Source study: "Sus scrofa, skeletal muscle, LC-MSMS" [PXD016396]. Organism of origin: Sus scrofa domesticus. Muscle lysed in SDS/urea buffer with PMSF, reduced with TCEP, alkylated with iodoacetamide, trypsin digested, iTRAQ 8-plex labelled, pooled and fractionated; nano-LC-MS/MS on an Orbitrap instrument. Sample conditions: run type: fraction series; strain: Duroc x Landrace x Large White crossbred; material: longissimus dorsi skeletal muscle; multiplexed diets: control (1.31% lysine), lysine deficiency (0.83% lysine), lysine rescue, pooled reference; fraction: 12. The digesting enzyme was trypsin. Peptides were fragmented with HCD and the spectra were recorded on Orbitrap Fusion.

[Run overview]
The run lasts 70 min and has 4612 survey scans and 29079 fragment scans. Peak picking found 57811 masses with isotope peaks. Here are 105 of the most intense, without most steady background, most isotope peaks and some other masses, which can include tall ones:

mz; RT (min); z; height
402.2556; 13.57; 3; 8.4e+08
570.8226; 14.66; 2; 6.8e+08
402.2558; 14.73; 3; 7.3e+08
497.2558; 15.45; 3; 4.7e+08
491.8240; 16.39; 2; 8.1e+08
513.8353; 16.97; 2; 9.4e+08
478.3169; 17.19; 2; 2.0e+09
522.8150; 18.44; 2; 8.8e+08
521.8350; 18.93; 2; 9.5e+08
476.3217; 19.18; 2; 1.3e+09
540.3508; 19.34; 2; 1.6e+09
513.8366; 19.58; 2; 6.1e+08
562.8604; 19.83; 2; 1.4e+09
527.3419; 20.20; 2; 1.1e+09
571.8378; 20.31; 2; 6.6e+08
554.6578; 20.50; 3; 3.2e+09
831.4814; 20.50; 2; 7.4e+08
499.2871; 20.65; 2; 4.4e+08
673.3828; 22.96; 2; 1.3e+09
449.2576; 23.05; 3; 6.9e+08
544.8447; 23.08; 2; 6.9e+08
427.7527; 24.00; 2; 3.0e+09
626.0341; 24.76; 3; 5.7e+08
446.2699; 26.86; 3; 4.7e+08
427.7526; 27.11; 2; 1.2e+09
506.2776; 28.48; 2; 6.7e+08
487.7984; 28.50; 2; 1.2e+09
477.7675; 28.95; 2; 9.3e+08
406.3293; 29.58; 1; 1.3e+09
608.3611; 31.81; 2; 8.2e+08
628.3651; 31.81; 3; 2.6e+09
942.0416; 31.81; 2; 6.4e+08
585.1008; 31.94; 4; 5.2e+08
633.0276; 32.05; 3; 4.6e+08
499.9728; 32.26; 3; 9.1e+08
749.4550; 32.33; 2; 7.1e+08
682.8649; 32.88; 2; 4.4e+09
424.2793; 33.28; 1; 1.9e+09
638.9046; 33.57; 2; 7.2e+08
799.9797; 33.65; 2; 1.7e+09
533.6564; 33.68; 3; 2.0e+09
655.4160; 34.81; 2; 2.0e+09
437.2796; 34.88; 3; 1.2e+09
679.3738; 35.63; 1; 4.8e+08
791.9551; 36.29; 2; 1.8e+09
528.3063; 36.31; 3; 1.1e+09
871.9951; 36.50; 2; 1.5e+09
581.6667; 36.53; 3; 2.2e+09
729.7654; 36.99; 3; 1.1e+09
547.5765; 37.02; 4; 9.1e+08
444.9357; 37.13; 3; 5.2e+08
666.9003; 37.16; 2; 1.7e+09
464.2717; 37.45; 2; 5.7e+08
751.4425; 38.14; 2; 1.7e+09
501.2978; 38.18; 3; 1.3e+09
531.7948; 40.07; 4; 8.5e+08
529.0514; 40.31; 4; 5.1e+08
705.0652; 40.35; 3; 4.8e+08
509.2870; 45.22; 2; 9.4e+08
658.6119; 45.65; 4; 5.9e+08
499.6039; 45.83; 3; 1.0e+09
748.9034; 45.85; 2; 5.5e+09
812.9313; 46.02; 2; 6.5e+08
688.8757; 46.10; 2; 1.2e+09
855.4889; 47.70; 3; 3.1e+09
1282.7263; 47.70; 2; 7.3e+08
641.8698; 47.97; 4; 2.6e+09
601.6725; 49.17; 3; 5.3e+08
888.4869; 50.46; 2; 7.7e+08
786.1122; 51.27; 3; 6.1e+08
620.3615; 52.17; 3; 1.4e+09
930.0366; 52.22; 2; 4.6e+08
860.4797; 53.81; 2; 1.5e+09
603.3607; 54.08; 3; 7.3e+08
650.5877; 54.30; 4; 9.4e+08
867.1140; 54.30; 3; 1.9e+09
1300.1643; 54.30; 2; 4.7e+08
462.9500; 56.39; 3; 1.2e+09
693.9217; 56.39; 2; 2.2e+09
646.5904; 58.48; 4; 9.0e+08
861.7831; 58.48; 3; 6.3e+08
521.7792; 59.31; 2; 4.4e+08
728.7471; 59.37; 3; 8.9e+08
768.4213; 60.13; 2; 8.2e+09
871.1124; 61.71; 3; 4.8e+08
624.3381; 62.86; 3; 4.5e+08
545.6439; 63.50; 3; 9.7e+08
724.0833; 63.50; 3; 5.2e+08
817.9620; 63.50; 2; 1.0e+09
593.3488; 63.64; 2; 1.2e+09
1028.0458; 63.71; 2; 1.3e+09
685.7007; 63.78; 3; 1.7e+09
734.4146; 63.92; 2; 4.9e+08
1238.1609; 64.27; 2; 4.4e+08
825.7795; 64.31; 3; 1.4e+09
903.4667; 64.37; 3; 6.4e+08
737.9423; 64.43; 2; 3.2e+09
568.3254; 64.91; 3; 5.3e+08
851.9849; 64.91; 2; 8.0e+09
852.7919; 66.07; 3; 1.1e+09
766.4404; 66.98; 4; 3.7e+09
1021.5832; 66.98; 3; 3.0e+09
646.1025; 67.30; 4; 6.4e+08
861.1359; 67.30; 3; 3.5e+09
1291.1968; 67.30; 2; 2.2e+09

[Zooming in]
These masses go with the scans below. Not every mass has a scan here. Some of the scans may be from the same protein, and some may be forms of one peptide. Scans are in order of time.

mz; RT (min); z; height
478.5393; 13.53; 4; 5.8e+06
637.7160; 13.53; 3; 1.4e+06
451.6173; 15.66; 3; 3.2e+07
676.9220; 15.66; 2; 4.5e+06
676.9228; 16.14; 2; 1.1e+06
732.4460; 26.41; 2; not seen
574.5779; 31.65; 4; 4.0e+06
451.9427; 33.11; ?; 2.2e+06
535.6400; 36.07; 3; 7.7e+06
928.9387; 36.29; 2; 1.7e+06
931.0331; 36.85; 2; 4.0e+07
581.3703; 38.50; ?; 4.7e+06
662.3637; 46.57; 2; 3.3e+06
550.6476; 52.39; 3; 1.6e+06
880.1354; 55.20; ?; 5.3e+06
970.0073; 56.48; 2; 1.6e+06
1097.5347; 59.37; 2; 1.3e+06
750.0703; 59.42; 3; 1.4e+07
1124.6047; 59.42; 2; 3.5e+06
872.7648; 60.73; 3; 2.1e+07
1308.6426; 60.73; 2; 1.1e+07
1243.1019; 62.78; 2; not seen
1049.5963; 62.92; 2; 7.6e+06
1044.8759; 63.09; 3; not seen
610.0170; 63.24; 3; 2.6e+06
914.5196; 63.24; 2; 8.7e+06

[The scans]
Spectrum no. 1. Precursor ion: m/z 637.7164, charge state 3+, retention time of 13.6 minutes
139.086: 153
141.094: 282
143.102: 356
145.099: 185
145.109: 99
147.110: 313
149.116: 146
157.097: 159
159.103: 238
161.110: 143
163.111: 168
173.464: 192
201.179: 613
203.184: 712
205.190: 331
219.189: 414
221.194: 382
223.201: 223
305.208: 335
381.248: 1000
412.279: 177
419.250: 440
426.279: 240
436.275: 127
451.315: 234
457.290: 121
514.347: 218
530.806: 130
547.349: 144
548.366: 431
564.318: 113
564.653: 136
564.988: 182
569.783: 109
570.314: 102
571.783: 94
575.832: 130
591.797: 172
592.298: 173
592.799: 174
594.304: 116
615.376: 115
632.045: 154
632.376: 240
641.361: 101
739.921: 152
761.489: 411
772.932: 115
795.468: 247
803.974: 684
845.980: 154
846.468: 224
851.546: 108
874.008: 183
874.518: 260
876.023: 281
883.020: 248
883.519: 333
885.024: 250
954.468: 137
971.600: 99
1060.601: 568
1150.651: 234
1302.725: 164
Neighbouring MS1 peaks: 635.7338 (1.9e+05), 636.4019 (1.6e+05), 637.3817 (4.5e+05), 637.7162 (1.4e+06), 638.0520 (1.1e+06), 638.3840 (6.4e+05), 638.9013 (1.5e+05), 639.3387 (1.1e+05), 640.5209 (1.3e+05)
Fragment ions:
451.315 y1
548.366 y2
761.489 y4
381.248 y4^2
1060.601 y7
530.806 y7^2
419.250 b1
851.546 b2
426.279 b2^2
1150.651 b5
575.832 b5^2
632.045 precursor-NH3^3
305.208 cleaved tag
632.376 precursor-NH3^3 M+1
Sequences that fit:
#1 [iTRAQ8plex]-NK[iTRAQ8plex]PSDGRPK[iTRAQ8plex], 95%

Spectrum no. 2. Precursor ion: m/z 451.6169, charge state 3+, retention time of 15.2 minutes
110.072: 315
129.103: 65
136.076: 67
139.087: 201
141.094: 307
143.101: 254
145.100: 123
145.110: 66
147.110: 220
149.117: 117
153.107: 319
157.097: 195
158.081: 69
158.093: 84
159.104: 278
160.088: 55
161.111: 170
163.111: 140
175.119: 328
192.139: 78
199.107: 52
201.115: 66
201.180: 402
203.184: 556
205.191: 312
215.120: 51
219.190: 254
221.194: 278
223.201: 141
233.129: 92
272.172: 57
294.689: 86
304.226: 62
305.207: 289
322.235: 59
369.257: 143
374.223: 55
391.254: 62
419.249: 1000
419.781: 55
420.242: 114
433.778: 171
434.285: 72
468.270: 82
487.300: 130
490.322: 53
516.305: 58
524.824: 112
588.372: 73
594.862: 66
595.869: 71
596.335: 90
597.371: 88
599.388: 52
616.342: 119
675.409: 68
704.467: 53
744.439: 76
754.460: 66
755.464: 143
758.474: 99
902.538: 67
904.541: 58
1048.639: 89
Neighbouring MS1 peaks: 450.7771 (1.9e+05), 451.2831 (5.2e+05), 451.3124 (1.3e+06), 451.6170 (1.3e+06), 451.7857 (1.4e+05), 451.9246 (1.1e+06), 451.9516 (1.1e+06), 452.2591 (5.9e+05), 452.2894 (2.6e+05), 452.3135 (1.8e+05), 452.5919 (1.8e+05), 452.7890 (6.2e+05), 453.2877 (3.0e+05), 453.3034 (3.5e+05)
Fragment ions:
175.119 y1
487.300 y5
616.342 y6
369.257 b1^2
433.778 b2^2
490.322 b3^2
158.093 y1-NH3
Sequences that fit:
#1 [iTRAQ8plex]-K[iTRAQ8plex]ELGAAR, 90%

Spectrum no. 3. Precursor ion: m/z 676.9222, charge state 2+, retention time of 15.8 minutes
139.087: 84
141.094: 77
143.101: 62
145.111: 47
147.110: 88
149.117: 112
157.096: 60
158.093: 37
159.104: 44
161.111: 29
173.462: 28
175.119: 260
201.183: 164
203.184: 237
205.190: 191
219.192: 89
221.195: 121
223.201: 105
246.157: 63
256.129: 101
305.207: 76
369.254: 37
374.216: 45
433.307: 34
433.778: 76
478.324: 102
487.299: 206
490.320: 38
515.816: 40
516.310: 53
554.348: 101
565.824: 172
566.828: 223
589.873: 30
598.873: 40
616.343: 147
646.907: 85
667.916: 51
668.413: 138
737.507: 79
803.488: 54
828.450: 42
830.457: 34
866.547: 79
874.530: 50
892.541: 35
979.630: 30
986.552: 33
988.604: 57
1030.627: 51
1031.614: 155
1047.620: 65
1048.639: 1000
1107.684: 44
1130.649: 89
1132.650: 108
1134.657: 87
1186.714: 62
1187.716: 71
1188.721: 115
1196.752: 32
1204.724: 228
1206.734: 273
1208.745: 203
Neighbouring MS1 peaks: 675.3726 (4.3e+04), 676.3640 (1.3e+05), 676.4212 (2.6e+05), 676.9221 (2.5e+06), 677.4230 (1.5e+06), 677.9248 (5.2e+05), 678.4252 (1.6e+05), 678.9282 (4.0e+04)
Same neutral mass as scan 2, in a different charge state. The peaks in common include that scan's y1, y5 and y6.
Fragment ions:
175.119 y1
246.157 y2
374.216 y4
487.299 y5
616.343 y6
737.507 b1
866.547 b2
979.630 b3
1107.684 b5
554.348 b5^2
589.873 b6^2
158.093 y1-NH3
667.916 precursor-H2O^2
668.413 precursor-NH3^2
Sequences that fit:
#1 [iTRAQ8plex]-K[iTRAQ8plex]ELGAAR, 95%

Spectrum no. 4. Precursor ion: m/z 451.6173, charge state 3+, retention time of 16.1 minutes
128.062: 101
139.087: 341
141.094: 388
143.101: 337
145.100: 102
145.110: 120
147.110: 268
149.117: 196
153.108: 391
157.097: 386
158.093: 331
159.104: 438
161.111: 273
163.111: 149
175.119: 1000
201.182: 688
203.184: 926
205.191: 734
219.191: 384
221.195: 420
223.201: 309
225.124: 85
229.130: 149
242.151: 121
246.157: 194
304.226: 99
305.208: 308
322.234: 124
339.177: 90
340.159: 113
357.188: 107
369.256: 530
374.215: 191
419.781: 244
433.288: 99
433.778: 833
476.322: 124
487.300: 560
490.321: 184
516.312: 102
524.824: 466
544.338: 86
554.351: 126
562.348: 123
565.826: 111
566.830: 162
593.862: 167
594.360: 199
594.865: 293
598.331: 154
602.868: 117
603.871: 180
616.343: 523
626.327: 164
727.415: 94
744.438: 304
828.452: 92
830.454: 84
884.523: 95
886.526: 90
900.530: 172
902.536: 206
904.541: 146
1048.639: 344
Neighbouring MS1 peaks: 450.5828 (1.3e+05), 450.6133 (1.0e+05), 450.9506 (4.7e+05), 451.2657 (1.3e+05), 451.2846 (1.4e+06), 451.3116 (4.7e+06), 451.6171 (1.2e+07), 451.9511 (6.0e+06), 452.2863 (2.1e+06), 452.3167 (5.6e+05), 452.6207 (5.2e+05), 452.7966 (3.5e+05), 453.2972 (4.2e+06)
Same neutral mass as scan 3, at another charge and at about the same time. The peaks in common include that scan's b5^2, y1, y2, y4, y5 and y6.
Fragment ions:
175.119 y1
246.157 y2
374.215 y4
487.300 y5
616.343 y6
369.256 b1^2
433.778 b2^2
490.321 b3^2
554.351 b5^2
158.093 y1-NH3
229.130 y2-NH3
357.188 y4-NH3
598.331 y6-H2O
242.151 LGA internal
Sequences that fit:
#1 [iTRAQ8plex]-K[iTRAQ8plex]ELGAAR, 95%

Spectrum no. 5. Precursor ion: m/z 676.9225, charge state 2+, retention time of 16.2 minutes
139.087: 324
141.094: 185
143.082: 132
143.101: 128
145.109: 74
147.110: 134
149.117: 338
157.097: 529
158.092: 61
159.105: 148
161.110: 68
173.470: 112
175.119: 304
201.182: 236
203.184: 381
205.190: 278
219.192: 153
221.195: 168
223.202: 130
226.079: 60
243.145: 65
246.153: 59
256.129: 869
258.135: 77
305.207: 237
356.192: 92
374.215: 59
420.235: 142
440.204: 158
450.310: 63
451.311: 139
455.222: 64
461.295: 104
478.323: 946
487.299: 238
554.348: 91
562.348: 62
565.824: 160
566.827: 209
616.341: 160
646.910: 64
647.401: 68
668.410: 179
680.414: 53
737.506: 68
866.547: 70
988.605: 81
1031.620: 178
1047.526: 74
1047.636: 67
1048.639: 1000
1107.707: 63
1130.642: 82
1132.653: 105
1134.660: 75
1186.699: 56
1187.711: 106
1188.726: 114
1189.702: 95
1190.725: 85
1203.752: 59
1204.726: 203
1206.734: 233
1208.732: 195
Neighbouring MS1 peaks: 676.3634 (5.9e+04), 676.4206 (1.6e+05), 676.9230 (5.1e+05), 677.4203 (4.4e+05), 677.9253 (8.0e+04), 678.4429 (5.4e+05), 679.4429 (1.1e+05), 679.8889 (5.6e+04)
Same neutral mass as scan 4, at another charge and at about the same time. The peaks in common include that scan's b5^2, y1, y2, y4, y5 and y6.
Fragment ions:
175.119 y1
246.153 y2
374.215 y4
487.299 y5
616.341 y6
737.506 b1
866.547 b2
1107.707 b5
554.348 b5^2
158.092 y1-NH3
668.410 precursor-NH3^2
Sequences that fit:
#1 [iTRAQ8plex]-K[iTRAQ8plex]ELGAAR, 90%

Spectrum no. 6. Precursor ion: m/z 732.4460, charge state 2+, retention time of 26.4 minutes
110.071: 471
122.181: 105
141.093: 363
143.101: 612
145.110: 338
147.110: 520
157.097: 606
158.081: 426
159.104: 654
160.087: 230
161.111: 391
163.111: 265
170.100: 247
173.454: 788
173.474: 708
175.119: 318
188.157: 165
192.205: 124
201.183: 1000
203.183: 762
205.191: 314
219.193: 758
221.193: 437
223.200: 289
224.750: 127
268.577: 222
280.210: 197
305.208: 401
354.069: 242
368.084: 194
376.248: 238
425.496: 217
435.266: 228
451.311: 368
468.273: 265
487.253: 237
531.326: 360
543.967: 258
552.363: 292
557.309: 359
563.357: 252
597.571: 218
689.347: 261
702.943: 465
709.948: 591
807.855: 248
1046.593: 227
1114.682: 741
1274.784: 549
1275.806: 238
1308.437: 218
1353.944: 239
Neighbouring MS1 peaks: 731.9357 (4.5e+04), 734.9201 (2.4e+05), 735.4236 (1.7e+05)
Fragment ions: no assignments
Sequences that fit: none found

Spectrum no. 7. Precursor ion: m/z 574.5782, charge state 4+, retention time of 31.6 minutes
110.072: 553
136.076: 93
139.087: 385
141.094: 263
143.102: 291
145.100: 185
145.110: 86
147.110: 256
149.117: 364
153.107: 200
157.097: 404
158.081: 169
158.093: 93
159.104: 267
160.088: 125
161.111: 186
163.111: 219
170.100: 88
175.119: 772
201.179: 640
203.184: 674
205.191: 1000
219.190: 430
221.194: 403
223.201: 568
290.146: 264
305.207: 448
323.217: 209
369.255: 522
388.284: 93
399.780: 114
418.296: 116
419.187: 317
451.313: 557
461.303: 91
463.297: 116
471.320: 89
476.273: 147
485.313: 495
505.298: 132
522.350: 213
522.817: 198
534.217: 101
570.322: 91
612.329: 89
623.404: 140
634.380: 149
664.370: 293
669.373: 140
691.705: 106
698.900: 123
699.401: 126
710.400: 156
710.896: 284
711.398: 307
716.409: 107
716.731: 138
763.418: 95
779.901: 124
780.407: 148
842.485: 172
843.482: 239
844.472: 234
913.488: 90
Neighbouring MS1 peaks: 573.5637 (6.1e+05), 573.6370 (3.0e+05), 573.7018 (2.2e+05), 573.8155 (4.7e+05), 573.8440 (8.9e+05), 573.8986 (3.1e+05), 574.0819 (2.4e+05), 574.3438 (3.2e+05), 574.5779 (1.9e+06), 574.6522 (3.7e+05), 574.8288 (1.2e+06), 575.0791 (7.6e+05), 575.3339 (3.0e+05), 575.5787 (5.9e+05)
Fragment ions:
175.119 y1
290.146 y2
419.187 y3
534.217 y4
612.329 y8^2
779.901 y11^2
369.255 b1^2
463.297 b3^2
158.093 y1-NH3
570.322 precursor-NH3^4
780.407 y11^2 M+1
Sequences that fit:
#1 [iTRAQ8plex]-K[iTRAQ8plex]TSFGSLK[iTRAQ8plex]DEDR, 99%

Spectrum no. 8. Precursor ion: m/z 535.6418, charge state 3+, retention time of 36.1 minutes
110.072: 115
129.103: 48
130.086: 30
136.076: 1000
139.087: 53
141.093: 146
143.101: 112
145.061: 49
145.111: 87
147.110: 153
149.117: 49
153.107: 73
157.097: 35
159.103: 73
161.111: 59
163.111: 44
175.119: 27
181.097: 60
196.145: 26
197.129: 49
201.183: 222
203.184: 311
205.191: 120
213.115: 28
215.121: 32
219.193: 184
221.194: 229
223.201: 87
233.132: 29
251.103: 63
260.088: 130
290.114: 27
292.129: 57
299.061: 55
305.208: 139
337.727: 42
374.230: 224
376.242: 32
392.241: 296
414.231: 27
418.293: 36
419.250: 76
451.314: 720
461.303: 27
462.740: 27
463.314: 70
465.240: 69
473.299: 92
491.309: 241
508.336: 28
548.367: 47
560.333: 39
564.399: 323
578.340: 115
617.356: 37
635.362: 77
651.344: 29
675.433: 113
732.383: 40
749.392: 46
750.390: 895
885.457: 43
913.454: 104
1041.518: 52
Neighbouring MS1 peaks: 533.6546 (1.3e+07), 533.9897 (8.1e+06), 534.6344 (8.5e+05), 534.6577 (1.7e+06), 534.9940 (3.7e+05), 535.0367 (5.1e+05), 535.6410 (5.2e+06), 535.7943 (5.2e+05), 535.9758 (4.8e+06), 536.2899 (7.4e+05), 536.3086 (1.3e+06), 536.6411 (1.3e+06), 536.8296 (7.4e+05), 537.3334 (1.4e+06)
Fragment ions: no assignments
Sequences that fit: no peptide assigned

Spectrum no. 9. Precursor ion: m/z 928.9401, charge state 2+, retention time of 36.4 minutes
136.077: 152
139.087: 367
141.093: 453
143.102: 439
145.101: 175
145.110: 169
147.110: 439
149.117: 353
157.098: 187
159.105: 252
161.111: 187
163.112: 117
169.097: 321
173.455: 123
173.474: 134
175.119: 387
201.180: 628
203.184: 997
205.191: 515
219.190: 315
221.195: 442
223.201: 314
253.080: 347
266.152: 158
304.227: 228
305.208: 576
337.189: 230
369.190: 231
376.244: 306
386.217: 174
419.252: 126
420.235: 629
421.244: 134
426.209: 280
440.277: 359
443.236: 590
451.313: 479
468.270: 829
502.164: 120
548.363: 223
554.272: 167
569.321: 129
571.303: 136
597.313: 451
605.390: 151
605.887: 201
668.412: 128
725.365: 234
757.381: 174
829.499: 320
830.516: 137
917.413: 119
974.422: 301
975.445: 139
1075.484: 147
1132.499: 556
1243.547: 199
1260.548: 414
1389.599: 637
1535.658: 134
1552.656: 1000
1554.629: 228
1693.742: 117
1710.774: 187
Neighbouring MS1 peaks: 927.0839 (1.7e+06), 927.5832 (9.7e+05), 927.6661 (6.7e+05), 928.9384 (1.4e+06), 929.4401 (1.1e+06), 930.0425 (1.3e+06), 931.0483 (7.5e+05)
Fragment ions:
175.119 y1
386.217 y3
443.236 y4
571.303 y5
757.381 y6
917.413 y7
974.422 y8
1075.484 y9
1132.499 y10
1260.548 y11
1389.599 y12
468.270 b1
597.313 b2
725.365 b3
369.190 y3-NH3
426.209 y4-NH3
554.272 y5-NH3
1243.547 y11-NH3
440.277 a1
569.321 a2
136.077 Imm-Y
Sequences that fit:
#1 [iTRAQ8plex]-YEQGTGC[Carbamidomethyl]WQGPNR, 99%

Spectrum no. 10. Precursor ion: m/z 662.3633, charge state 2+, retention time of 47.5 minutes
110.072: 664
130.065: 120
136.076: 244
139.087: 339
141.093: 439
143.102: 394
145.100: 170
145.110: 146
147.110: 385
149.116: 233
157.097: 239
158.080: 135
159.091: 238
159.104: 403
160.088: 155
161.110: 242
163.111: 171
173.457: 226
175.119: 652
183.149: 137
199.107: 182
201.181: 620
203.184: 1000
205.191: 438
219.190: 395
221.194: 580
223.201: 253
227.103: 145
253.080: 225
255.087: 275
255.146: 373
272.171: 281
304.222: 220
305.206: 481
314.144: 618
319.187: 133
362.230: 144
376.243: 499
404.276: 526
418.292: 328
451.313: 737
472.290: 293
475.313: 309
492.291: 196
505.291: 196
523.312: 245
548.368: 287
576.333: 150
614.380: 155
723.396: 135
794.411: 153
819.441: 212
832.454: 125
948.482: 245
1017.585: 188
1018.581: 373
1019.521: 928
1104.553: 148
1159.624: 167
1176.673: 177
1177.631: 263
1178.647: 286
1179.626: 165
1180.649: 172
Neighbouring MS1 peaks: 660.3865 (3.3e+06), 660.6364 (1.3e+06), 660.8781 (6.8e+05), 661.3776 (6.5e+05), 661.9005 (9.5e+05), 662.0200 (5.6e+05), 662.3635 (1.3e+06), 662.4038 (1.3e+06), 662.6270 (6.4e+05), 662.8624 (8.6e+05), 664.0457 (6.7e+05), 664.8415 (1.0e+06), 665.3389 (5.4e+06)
Fragment ions:
175.119 y1
272.171 y2
472.290 y4
819.441 y7
948.482 y8
376.243 b1
505.291 b2
576.333 b3
723.396 b4
255.146 y2-NH3
Sequences that fit:
#1 [iTRAQ8plex]-AEAFESIPR, 99%

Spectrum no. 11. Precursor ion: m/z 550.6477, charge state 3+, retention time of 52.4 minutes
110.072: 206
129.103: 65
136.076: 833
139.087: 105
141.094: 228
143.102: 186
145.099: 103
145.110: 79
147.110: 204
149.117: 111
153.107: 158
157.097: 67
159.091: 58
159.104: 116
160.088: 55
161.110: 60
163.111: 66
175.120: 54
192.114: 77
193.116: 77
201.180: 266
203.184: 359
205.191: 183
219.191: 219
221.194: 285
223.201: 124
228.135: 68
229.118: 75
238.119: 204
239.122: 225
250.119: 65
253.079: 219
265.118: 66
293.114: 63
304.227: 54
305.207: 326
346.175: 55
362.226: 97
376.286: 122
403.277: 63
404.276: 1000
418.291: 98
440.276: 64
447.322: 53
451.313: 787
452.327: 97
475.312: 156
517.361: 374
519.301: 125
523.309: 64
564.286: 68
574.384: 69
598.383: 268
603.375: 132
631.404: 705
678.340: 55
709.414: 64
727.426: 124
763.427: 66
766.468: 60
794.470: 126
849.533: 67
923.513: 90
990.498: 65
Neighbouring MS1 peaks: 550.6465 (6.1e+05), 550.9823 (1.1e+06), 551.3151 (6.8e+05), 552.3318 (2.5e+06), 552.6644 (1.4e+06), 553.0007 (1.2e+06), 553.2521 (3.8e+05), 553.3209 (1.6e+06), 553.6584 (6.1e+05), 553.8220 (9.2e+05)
Fragment ions:
451.313 y1
598.383 y2
727.426 y3
404.276 b1
517.361 b2
631.404 b3
794.470 b4
923.513 b5
709.414 y3-H2O
376.286 a1
766.468 a4
228.135 IN internal
136.076 Imm-Y
Sequences that fit:
#1 [iTRAQ8plex]-VINYEEFK[iTRAQ8plex], 99%

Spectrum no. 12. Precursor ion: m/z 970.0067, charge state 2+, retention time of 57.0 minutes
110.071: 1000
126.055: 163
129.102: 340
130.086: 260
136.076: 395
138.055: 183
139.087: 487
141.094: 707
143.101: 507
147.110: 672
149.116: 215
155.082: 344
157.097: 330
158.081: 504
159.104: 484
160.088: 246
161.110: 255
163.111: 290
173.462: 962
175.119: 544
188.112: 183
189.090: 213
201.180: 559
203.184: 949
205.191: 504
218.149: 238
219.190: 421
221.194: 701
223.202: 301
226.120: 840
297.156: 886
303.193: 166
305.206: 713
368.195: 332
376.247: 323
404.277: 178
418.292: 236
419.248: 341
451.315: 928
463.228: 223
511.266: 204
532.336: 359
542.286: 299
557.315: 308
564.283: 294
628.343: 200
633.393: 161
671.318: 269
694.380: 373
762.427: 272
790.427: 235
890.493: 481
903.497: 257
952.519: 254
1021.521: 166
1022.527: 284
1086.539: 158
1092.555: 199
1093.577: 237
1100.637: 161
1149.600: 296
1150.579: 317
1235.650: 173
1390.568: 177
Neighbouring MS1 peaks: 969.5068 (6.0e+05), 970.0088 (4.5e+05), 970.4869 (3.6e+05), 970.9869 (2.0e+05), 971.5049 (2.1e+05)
Fragment ions: no assignments
Sequences that fit: unassigned

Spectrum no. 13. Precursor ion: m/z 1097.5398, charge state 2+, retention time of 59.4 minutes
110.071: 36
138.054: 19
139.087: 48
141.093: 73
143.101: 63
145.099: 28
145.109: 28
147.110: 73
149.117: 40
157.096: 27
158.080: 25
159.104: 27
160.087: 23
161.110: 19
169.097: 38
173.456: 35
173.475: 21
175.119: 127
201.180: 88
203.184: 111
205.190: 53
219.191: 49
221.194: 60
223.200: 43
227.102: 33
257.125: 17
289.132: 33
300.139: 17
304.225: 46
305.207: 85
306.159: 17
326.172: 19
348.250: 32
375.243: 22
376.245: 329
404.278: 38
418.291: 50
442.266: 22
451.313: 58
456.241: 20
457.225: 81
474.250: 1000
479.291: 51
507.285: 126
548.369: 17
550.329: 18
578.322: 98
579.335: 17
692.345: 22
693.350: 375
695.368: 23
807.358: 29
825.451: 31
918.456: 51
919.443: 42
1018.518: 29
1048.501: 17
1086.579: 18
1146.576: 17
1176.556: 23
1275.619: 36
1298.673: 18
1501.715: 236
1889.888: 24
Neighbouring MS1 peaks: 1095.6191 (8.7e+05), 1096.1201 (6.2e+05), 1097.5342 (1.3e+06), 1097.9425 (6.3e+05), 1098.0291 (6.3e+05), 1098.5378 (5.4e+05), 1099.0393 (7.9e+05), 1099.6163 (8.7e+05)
Fragment ions:
175.119 y1
306.159 y2
474.250 y4
807.358 y7
1048.501 y9
1176.556 y10
1275.619 y11
1501.715 y13
376.245 b1
507.285 b2
578.322 b3
693.350 b4
919.443 b6
1018.518 b7
1146.576 b8
289.132 y2-NH3
456.241 y4-H2O
457.225 y4-NH3
348.250 a1
479.291 a2
550.329 a3
169.097 PA internal
227.102 PE internal
257.125 QQ internal
300.139 PAM internal
326.172 PEV internal
695.368 PEVQQI internal
Sequences that fit:
#1 [iTRAQ8plex]-AMADPEVQQIMSDPAMR, 90%

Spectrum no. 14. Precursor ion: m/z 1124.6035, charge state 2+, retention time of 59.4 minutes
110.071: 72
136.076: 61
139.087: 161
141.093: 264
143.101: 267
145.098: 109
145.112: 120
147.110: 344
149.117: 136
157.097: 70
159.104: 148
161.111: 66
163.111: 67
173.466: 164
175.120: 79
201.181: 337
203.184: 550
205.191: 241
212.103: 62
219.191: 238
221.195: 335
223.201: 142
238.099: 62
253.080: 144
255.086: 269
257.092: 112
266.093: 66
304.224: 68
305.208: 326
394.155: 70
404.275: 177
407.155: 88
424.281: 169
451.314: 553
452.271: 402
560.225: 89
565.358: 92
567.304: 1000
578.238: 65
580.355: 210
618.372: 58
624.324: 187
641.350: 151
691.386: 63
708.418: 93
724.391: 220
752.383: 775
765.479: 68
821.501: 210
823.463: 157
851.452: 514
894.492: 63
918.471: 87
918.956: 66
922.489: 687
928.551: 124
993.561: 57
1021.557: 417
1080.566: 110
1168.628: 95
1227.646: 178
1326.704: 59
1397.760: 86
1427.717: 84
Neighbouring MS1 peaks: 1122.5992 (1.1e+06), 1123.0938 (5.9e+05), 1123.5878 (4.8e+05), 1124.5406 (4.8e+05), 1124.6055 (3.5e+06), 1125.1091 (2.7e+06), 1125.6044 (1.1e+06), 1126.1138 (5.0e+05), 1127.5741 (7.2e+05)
Fragment ions:
451.314 y1
580.355 y2
708.418 y3
821.501 y4
1080.566 y7
1227.646 y8
1326.704 y9
1397.760 y10
452.271 b1
567.304 b2
624.324 b3
752.383 b4
851.452 b5
922.489 b6
1021.557 b7
1168.628 b8
1427.717 b11
691.386 y3-NH3
424.281 a1
724.391 a4
823.463 a5
894.492 a6
993.561 a7
407.155 FGSD internal
Sequences that fit:
#1 [iTRAQ8plex]-FDGQVAVFGSDLQEK[iTRAQ8plex], 99%

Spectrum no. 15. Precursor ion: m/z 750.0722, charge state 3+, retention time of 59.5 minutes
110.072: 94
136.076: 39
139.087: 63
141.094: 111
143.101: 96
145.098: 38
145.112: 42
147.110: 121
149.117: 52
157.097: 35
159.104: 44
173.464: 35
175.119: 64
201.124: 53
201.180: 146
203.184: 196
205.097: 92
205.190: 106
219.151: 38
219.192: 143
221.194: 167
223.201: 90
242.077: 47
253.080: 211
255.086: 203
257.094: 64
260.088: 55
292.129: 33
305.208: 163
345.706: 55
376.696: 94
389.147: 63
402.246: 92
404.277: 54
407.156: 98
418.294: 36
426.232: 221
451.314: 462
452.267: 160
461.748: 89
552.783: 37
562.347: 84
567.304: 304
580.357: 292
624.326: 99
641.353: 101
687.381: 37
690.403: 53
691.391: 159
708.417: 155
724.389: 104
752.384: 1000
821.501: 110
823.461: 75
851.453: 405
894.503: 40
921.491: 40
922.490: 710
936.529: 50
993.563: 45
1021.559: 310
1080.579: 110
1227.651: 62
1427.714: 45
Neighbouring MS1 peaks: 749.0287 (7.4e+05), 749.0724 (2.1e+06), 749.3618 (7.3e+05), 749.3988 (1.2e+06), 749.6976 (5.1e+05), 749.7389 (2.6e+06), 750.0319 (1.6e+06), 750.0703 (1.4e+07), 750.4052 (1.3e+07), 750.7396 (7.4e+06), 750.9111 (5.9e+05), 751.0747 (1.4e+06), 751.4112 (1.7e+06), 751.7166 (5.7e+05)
The same neutral mass as scan 14, at another charge and at about the same time. Recurring here: that scan's b7, b11, y1, y2, y3, y4, y7 and y8.
Fragment ions:
451.314 y1
580.357 y2
708.417 y3
821.501 y4
936.529 y5
1080.579 y7
1227.651 y8
567.304 b2
624.326 b3
752.384 b4
851.453 b5
922.490 b6
1021.559 b7
1427.714 b11
562.347 y2-H2O
690.403 y3-H2O
691.391 y3-NH3
345.706 y3-H2O^2
402.246 y4-H2O^2
724.389 a4
823.461 a5
993.563 a7
205.097 FG internal
242.077 GSD-H2O internal
260.088 GSD internal
292.129 FGS internal
407.156 FGSD internal
Sequences that fit:
#1 [iTRAQ8plex]-FDGQVAVFGSDLQEK[iTRAQ8plex], 99%

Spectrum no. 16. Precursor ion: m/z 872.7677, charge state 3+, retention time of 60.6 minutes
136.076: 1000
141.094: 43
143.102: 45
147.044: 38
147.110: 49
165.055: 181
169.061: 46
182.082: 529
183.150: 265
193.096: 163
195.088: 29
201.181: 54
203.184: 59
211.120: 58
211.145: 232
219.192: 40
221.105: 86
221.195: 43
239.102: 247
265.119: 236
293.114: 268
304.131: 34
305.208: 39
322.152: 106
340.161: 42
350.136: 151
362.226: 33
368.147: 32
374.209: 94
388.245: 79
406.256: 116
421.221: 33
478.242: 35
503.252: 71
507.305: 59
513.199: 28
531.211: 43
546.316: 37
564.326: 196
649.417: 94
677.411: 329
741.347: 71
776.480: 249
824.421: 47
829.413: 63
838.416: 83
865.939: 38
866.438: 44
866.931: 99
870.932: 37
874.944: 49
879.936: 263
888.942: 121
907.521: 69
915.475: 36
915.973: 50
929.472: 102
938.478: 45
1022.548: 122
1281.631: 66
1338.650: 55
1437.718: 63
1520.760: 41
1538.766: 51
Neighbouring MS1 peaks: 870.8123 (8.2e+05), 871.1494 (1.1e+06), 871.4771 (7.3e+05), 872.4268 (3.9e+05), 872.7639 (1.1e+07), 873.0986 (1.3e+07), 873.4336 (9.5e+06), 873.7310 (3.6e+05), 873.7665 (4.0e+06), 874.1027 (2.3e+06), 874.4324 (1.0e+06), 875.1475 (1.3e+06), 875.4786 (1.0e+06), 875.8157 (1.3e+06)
Fragment ions:
182.082 y1
239.102 y2
368.147 y3
531.211 y4
741.347 y6
406.256 b1
507.305 b2
564.326 b3
677.411 b4
776.480 b5
907.521 b6
1022.548 b7
1281.631 b10
1338.650 b11
1437.718 b12
1538.766 b13
838.416 b14^2
888.942 b15^2
938.478 b16^2
350.136 y3-H2O
513.199 y4-H2O
546.316 b3-H2O
1520.760 b13-H2O
829.413 b14-H2O^2
879.936 b15-H2O^2
929.472 b16-H2O^2
649.417 a4
183.150 PI-CO internal
211.145 PI internal
265.119 YE-CO internal
293.114 YE internal
322.152 THT-H2O internal
340.161 THT internal
374.209 PIY internal
503.252 PIYE internal
136.076 Imm-Y
Sequences that fit:
#1 [iTRAQ8plex]-TTGIVMDSGDGVTHTVPIYEGY, 99%

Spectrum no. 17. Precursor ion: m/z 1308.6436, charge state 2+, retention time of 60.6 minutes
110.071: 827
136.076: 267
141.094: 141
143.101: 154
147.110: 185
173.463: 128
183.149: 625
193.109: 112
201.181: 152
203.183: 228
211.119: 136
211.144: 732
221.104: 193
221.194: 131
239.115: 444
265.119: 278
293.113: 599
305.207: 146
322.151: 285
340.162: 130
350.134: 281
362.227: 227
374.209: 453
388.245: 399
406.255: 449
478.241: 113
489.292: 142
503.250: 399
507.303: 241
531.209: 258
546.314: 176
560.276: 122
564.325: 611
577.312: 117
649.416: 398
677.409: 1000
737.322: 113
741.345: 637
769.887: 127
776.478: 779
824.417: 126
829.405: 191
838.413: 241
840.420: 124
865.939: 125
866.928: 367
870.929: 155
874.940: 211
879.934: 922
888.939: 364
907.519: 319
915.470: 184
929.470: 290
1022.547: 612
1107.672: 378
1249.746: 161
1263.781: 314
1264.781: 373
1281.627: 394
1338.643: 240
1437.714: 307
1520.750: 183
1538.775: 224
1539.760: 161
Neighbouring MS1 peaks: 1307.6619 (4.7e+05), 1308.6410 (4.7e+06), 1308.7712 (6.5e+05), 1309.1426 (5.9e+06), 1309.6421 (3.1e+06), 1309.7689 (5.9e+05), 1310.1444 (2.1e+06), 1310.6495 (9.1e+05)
The same neutral mass as scan 16, at another charge and at about the same time. The peaks in common include scan 16's b10, b11, b12, b13, b14^2, b15^2, y4 and y6.
Fragment ions:
531.209 y4
741.345 y6
840.420 y7
406.255 b1
507.303 b2
564.325 b3
677.409 b4
776.478 b5
907.519 b6
1022.547 b7
1281.627 b10
1338.643 b11
1437.714 b12
1538.775 b13
838.413 b14^2
888.939 b15^2
350.134 y3-H2O
489.292 b2-H2O
546.314 b3-H2O
1520.750 b13-H2O
829.405 b14-H2O^2
879.934 b15-H2O^2
929.470 b16-H2O^2
649.416 a4
183.149 PI-CO internal
211.119 TH-CO internal
211.144 PI internal
221.104 TH-H2O internal
239.115 TH internal
265.119 YE-CO internal
293.113 YE internal
322.151 THT-H2O internal
340.162 THT internal
374.209 PIY internal
503.250 PIYE internal
110.071 Imm-H
136.076 Imm-Y
Sequences that fit:
#1 [iTRAQ8plex]-TTGIVMDSGDGVTHTVPIYEGY, 99%

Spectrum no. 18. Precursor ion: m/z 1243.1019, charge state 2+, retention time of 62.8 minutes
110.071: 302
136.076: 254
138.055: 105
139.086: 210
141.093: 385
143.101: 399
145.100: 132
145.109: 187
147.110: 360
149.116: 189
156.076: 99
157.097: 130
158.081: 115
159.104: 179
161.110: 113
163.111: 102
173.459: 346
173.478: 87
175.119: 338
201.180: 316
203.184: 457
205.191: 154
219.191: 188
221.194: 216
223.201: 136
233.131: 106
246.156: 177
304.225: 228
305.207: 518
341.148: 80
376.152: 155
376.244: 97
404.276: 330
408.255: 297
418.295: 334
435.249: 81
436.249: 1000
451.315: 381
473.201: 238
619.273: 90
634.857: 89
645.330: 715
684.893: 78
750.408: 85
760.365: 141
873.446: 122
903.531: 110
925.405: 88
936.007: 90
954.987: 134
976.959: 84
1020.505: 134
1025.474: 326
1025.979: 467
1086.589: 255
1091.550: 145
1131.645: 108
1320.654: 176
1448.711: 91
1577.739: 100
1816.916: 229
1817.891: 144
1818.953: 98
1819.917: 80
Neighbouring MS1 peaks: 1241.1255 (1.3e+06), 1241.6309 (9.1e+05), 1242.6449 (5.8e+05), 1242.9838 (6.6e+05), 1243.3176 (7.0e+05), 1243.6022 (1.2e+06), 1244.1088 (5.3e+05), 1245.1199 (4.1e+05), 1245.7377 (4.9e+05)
Fragment ions:
175.119 y1
246.156 y2
645.330 y6
760.365 y7
873.446 y8
1020.505 y9
1091.550 y10
1320.654 y12
1448.711 y13
1577.739 y14
976.959 y17^2
1025.474 y18^2
436.249 b1
408.255 a1
376.152 PYD internal
473.201 PPYD internal
136.076 Imm-Y
1025.979 y18^2 M+1
Sequences that fit:
#1 [iTRAQ8plex]-MPPYDEQTQAFIDAAQEAR, 99%

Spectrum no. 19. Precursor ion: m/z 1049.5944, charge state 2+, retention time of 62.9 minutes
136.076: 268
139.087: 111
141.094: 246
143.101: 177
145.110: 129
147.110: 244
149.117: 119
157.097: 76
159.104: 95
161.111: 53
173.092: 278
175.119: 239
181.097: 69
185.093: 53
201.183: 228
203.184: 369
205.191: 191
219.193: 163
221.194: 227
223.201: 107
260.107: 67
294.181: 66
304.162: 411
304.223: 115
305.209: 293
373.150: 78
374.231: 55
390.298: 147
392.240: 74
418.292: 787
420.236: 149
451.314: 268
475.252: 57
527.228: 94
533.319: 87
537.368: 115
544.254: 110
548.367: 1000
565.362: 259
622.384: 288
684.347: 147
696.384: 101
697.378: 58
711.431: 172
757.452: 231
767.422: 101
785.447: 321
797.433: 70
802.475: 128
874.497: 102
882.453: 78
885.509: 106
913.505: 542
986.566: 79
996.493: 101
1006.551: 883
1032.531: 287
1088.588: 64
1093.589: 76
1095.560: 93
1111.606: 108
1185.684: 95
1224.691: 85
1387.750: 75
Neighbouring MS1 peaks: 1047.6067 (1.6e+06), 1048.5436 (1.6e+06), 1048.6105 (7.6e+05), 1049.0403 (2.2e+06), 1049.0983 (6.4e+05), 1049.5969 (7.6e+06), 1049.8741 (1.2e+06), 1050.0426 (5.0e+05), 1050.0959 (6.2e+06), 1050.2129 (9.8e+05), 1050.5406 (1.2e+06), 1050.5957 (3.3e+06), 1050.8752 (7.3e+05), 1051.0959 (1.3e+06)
Fragment ions:
451.314 y1
548.367 y2
711.431 y3
874.497 y4
1185.684 y7
767.422 y10^2
418.292 b1
565.362 b2
622.384 b3
785.447 b4
913.505 b5
1111.606 b7
1224.691 b8
1387.750 b9
1093.589 b7-H2O
390.298 a1
537.368 a2
757.452 a4
885.509 a5
475.252 PTIY internal
136.076 Imm-Y
305.209 cleaved tag
Sequences that fit:
#1 [iTRAQ8plex]-LFGYQPTIYYPK[iTRAQ8plex], 99%

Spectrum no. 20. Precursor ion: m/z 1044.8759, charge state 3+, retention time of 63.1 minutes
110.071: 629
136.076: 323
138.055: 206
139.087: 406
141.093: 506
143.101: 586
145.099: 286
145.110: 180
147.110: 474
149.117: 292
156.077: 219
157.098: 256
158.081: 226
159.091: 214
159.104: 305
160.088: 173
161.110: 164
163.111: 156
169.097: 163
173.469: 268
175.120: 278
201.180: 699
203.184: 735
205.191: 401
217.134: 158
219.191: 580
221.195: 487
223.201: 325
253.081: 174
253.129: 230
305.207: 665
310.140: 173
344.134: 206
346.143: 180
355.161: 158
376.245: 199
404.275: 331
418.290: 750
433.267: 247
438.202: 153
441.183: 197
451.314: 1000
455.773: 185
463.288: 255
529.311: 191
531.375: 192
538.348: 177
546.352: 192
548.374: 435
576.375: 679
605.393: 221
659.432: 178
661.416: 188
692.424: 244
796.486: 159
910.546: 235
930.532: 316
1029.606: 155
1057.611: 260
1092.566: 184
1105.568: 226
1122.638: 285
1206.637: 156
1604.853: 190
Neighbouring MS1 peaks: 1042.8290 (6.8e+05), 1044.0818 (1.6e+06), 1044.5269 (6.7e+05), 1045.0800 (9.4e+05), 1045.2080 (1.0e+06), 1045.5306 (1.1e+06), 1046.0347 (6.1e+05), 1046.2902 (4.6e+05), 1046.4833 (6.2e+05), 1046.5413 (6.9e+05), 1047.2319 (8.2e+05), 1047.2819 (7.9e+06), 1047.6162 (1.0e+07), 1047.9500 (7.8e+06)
Fragment ions:
451.314 y1
548.374 y2
605.393 y3
692.424 y4
1122.638 y7
433.267 b1
546.352 b2
659.432 b3
796.486 b4
910.546 b5
455.773 b5^2
1057.611 b6
529.311 b6^2
310.140 PPD internal
110.071 Imm-H
159.091 Imm-W
Sequences that fit:
#1 [iTRAQ8plex]-QLLHNFPPDQLTSSGAPFWSGPK[iTRAQ8plex], 90%

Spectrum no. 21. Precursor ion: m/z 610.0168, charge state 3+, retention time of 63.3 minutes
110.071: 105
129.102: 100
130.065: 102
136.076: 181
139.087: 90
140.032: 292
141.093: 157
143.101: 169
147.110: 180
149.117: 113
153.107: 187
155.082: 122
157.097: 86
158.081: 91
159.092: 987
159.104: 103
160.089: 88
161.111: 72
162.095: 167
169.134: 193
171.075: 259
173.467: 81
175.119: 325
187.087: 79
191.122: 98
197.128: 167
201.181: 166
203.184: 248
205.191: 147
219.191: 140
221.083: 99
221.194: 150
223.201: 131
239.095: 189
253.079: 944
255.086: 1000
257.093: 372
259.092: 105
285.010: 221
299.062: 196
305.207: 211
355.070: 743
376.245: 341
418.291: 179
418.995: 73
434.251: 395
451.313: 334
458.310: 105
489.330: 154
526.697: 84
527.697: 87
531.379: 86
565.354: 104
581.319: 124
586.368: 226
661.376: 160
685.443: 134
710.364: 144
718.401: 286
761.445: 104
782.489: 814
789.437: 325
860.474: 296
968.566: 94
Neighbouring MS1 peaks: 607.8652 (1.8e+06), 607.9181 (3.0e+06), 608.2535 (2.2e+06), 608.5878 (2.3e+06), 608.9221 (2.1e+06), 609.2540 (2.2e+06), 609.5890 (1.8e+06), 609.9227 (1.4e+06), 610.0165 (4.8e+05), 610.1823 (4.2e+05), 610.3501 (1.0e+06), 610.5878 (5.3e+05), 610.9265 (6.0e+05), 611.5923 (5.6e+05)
Fragment ions:
175.119 y1
458.310 y4
586.368 y5
685.443 y6
782.489 y7
968.566 y8
376.245 b1
489.330 b2
661.376 b4
718.401 b5
789.437 b6
860.474 b7
761.445 a6
159.092 Imm-W
Sequences that fit:
#1 [iTRAQ8plex]-ALGDGAAWPVQGLIR, 99%

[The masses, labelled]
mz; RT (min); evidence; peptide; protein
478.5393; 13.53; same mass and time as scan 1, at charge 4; [iTRAQ8plex]-NK[iTRAQ8plex]PSDGRPK[iTRAQ8plex]; NDUFV1
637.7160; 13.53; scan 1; [iTRAQ8plex]-NK[iTRAQ8plex]PSDGRPK[iTRAQ8plex]; NDUFV1
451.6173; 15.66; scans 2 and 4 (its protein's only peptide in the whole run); [iTRAQ8plex]-K[iTRAQ8plex]ELGAAR; Nuclear cap-binding protein subunit 3 (A0A480LY93) (rests on one peptide)
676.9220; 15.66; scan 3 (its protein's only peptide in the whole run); [iTRAQ8plex]-K[iTRAQ8plex]ELGAAR; Nuclear cap-binding protein subunit 3 (A0A480LY93) (rests on one peptide)
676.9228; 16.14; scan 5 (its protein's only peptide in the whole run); [iTRAQ8plex]-K[iTRAQ8plex]ELGAAR; Nuclear cap-binding protein subunit 3 (A0A480LY93) (rests on one peptide)
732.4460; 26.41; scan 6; no label; -
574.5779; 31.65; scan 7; [iTRAQ8plex]-K[iTRAQ8plex]TSFGSLK[iTRAQ8plex]DEDR; NDUFV1
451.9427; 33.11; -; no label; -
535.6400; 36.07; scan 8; no label; -
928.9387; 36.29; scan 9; [iTRAQ8plex]-YEQGTGC[Carbamidomethyl]WQGPNR; PRKCSH
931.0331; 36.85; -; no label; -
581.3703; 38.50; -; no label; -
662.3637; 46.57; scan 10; [iTRAQ8plex]-AEAFESIPR; T-complex protein 1 subunit theta (A0A480YFM9)
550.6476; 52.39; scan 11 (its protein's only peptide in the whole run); [iTRAQ8plex]-VINYEEFK[iTRAQ8plex]; TPPP3 (rests on one peptide)
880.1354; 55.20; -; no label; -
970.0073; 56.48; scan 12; no label; -
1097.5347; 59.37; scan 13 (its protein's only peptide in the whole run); [iTRAQ8plex]-AMADPEVQQIMSDPAMR; STIP1 (rests on one peptide)
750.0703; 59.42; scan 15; [iTRAQ8plex]-FDGQVAVFGSDLQEK[iTRAQ8plex]; UBA1
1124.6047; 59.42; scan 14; [iTRAQ8plex]-FDGQVAVFGSDLQEK[iTRAQ8plex]; UBA1
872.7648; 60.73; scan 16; [iTRAQ8plex]-TTGIVMDSGDGVTHTVPIYEGY; ACTB
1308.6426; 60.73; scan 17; [iTRAQ8plex]-TTGIVMDSGDGVTHTVPIYEGY; ACTB
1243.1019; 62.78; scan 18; [iTRAQ8plex]-MPPYDEQTQAFIDAAQEAR; PRKCSH
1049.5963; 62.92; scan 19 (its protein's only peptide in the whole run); [iTRAQ8plex]-LFGYQPTIYYPK[iTRAQ8plex]; APOA1BP (rests on one peptide)
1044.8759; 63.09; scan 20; [iTRAQ8plex]-QLLHNFPPDQLTSSGAPFWSGPK[iTRAQ8plex]; UBA1
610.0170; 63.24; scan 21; [iTRAQ8plex]-ALGDGAAWPVQGLIR; NDUFV1
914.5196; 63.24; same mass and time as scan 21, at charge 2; [iTRAQ8plex]-ALGDGAAWPVQGLIR; NDUFV1

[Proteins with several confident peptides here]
- Scans 1, 7 and 21: 3 peptides of NADH dehydrogenase [ubiquinone] flavoprotein 1, mitochondrial (NDUFV1, A0A8D1GLK1). These scans cover residues 29-40, 103-111 and 426-440 of its 464 residues.
- Scans 9 and 18: 2 peptides of PRKCSH beta subunit of glucosidase II (PRKCSH, A0A8D1B299). These scans cover residues 365-383 and 474-486 of its 563 residues.
- Scans 14, 15 and 20: 2 peptides of Ubiquitin-like modifier-activating enzyme 1 (UBA1, A0A0B8RZ10). These scans cover residues 451-465 and 724-746 of its 1058 residues.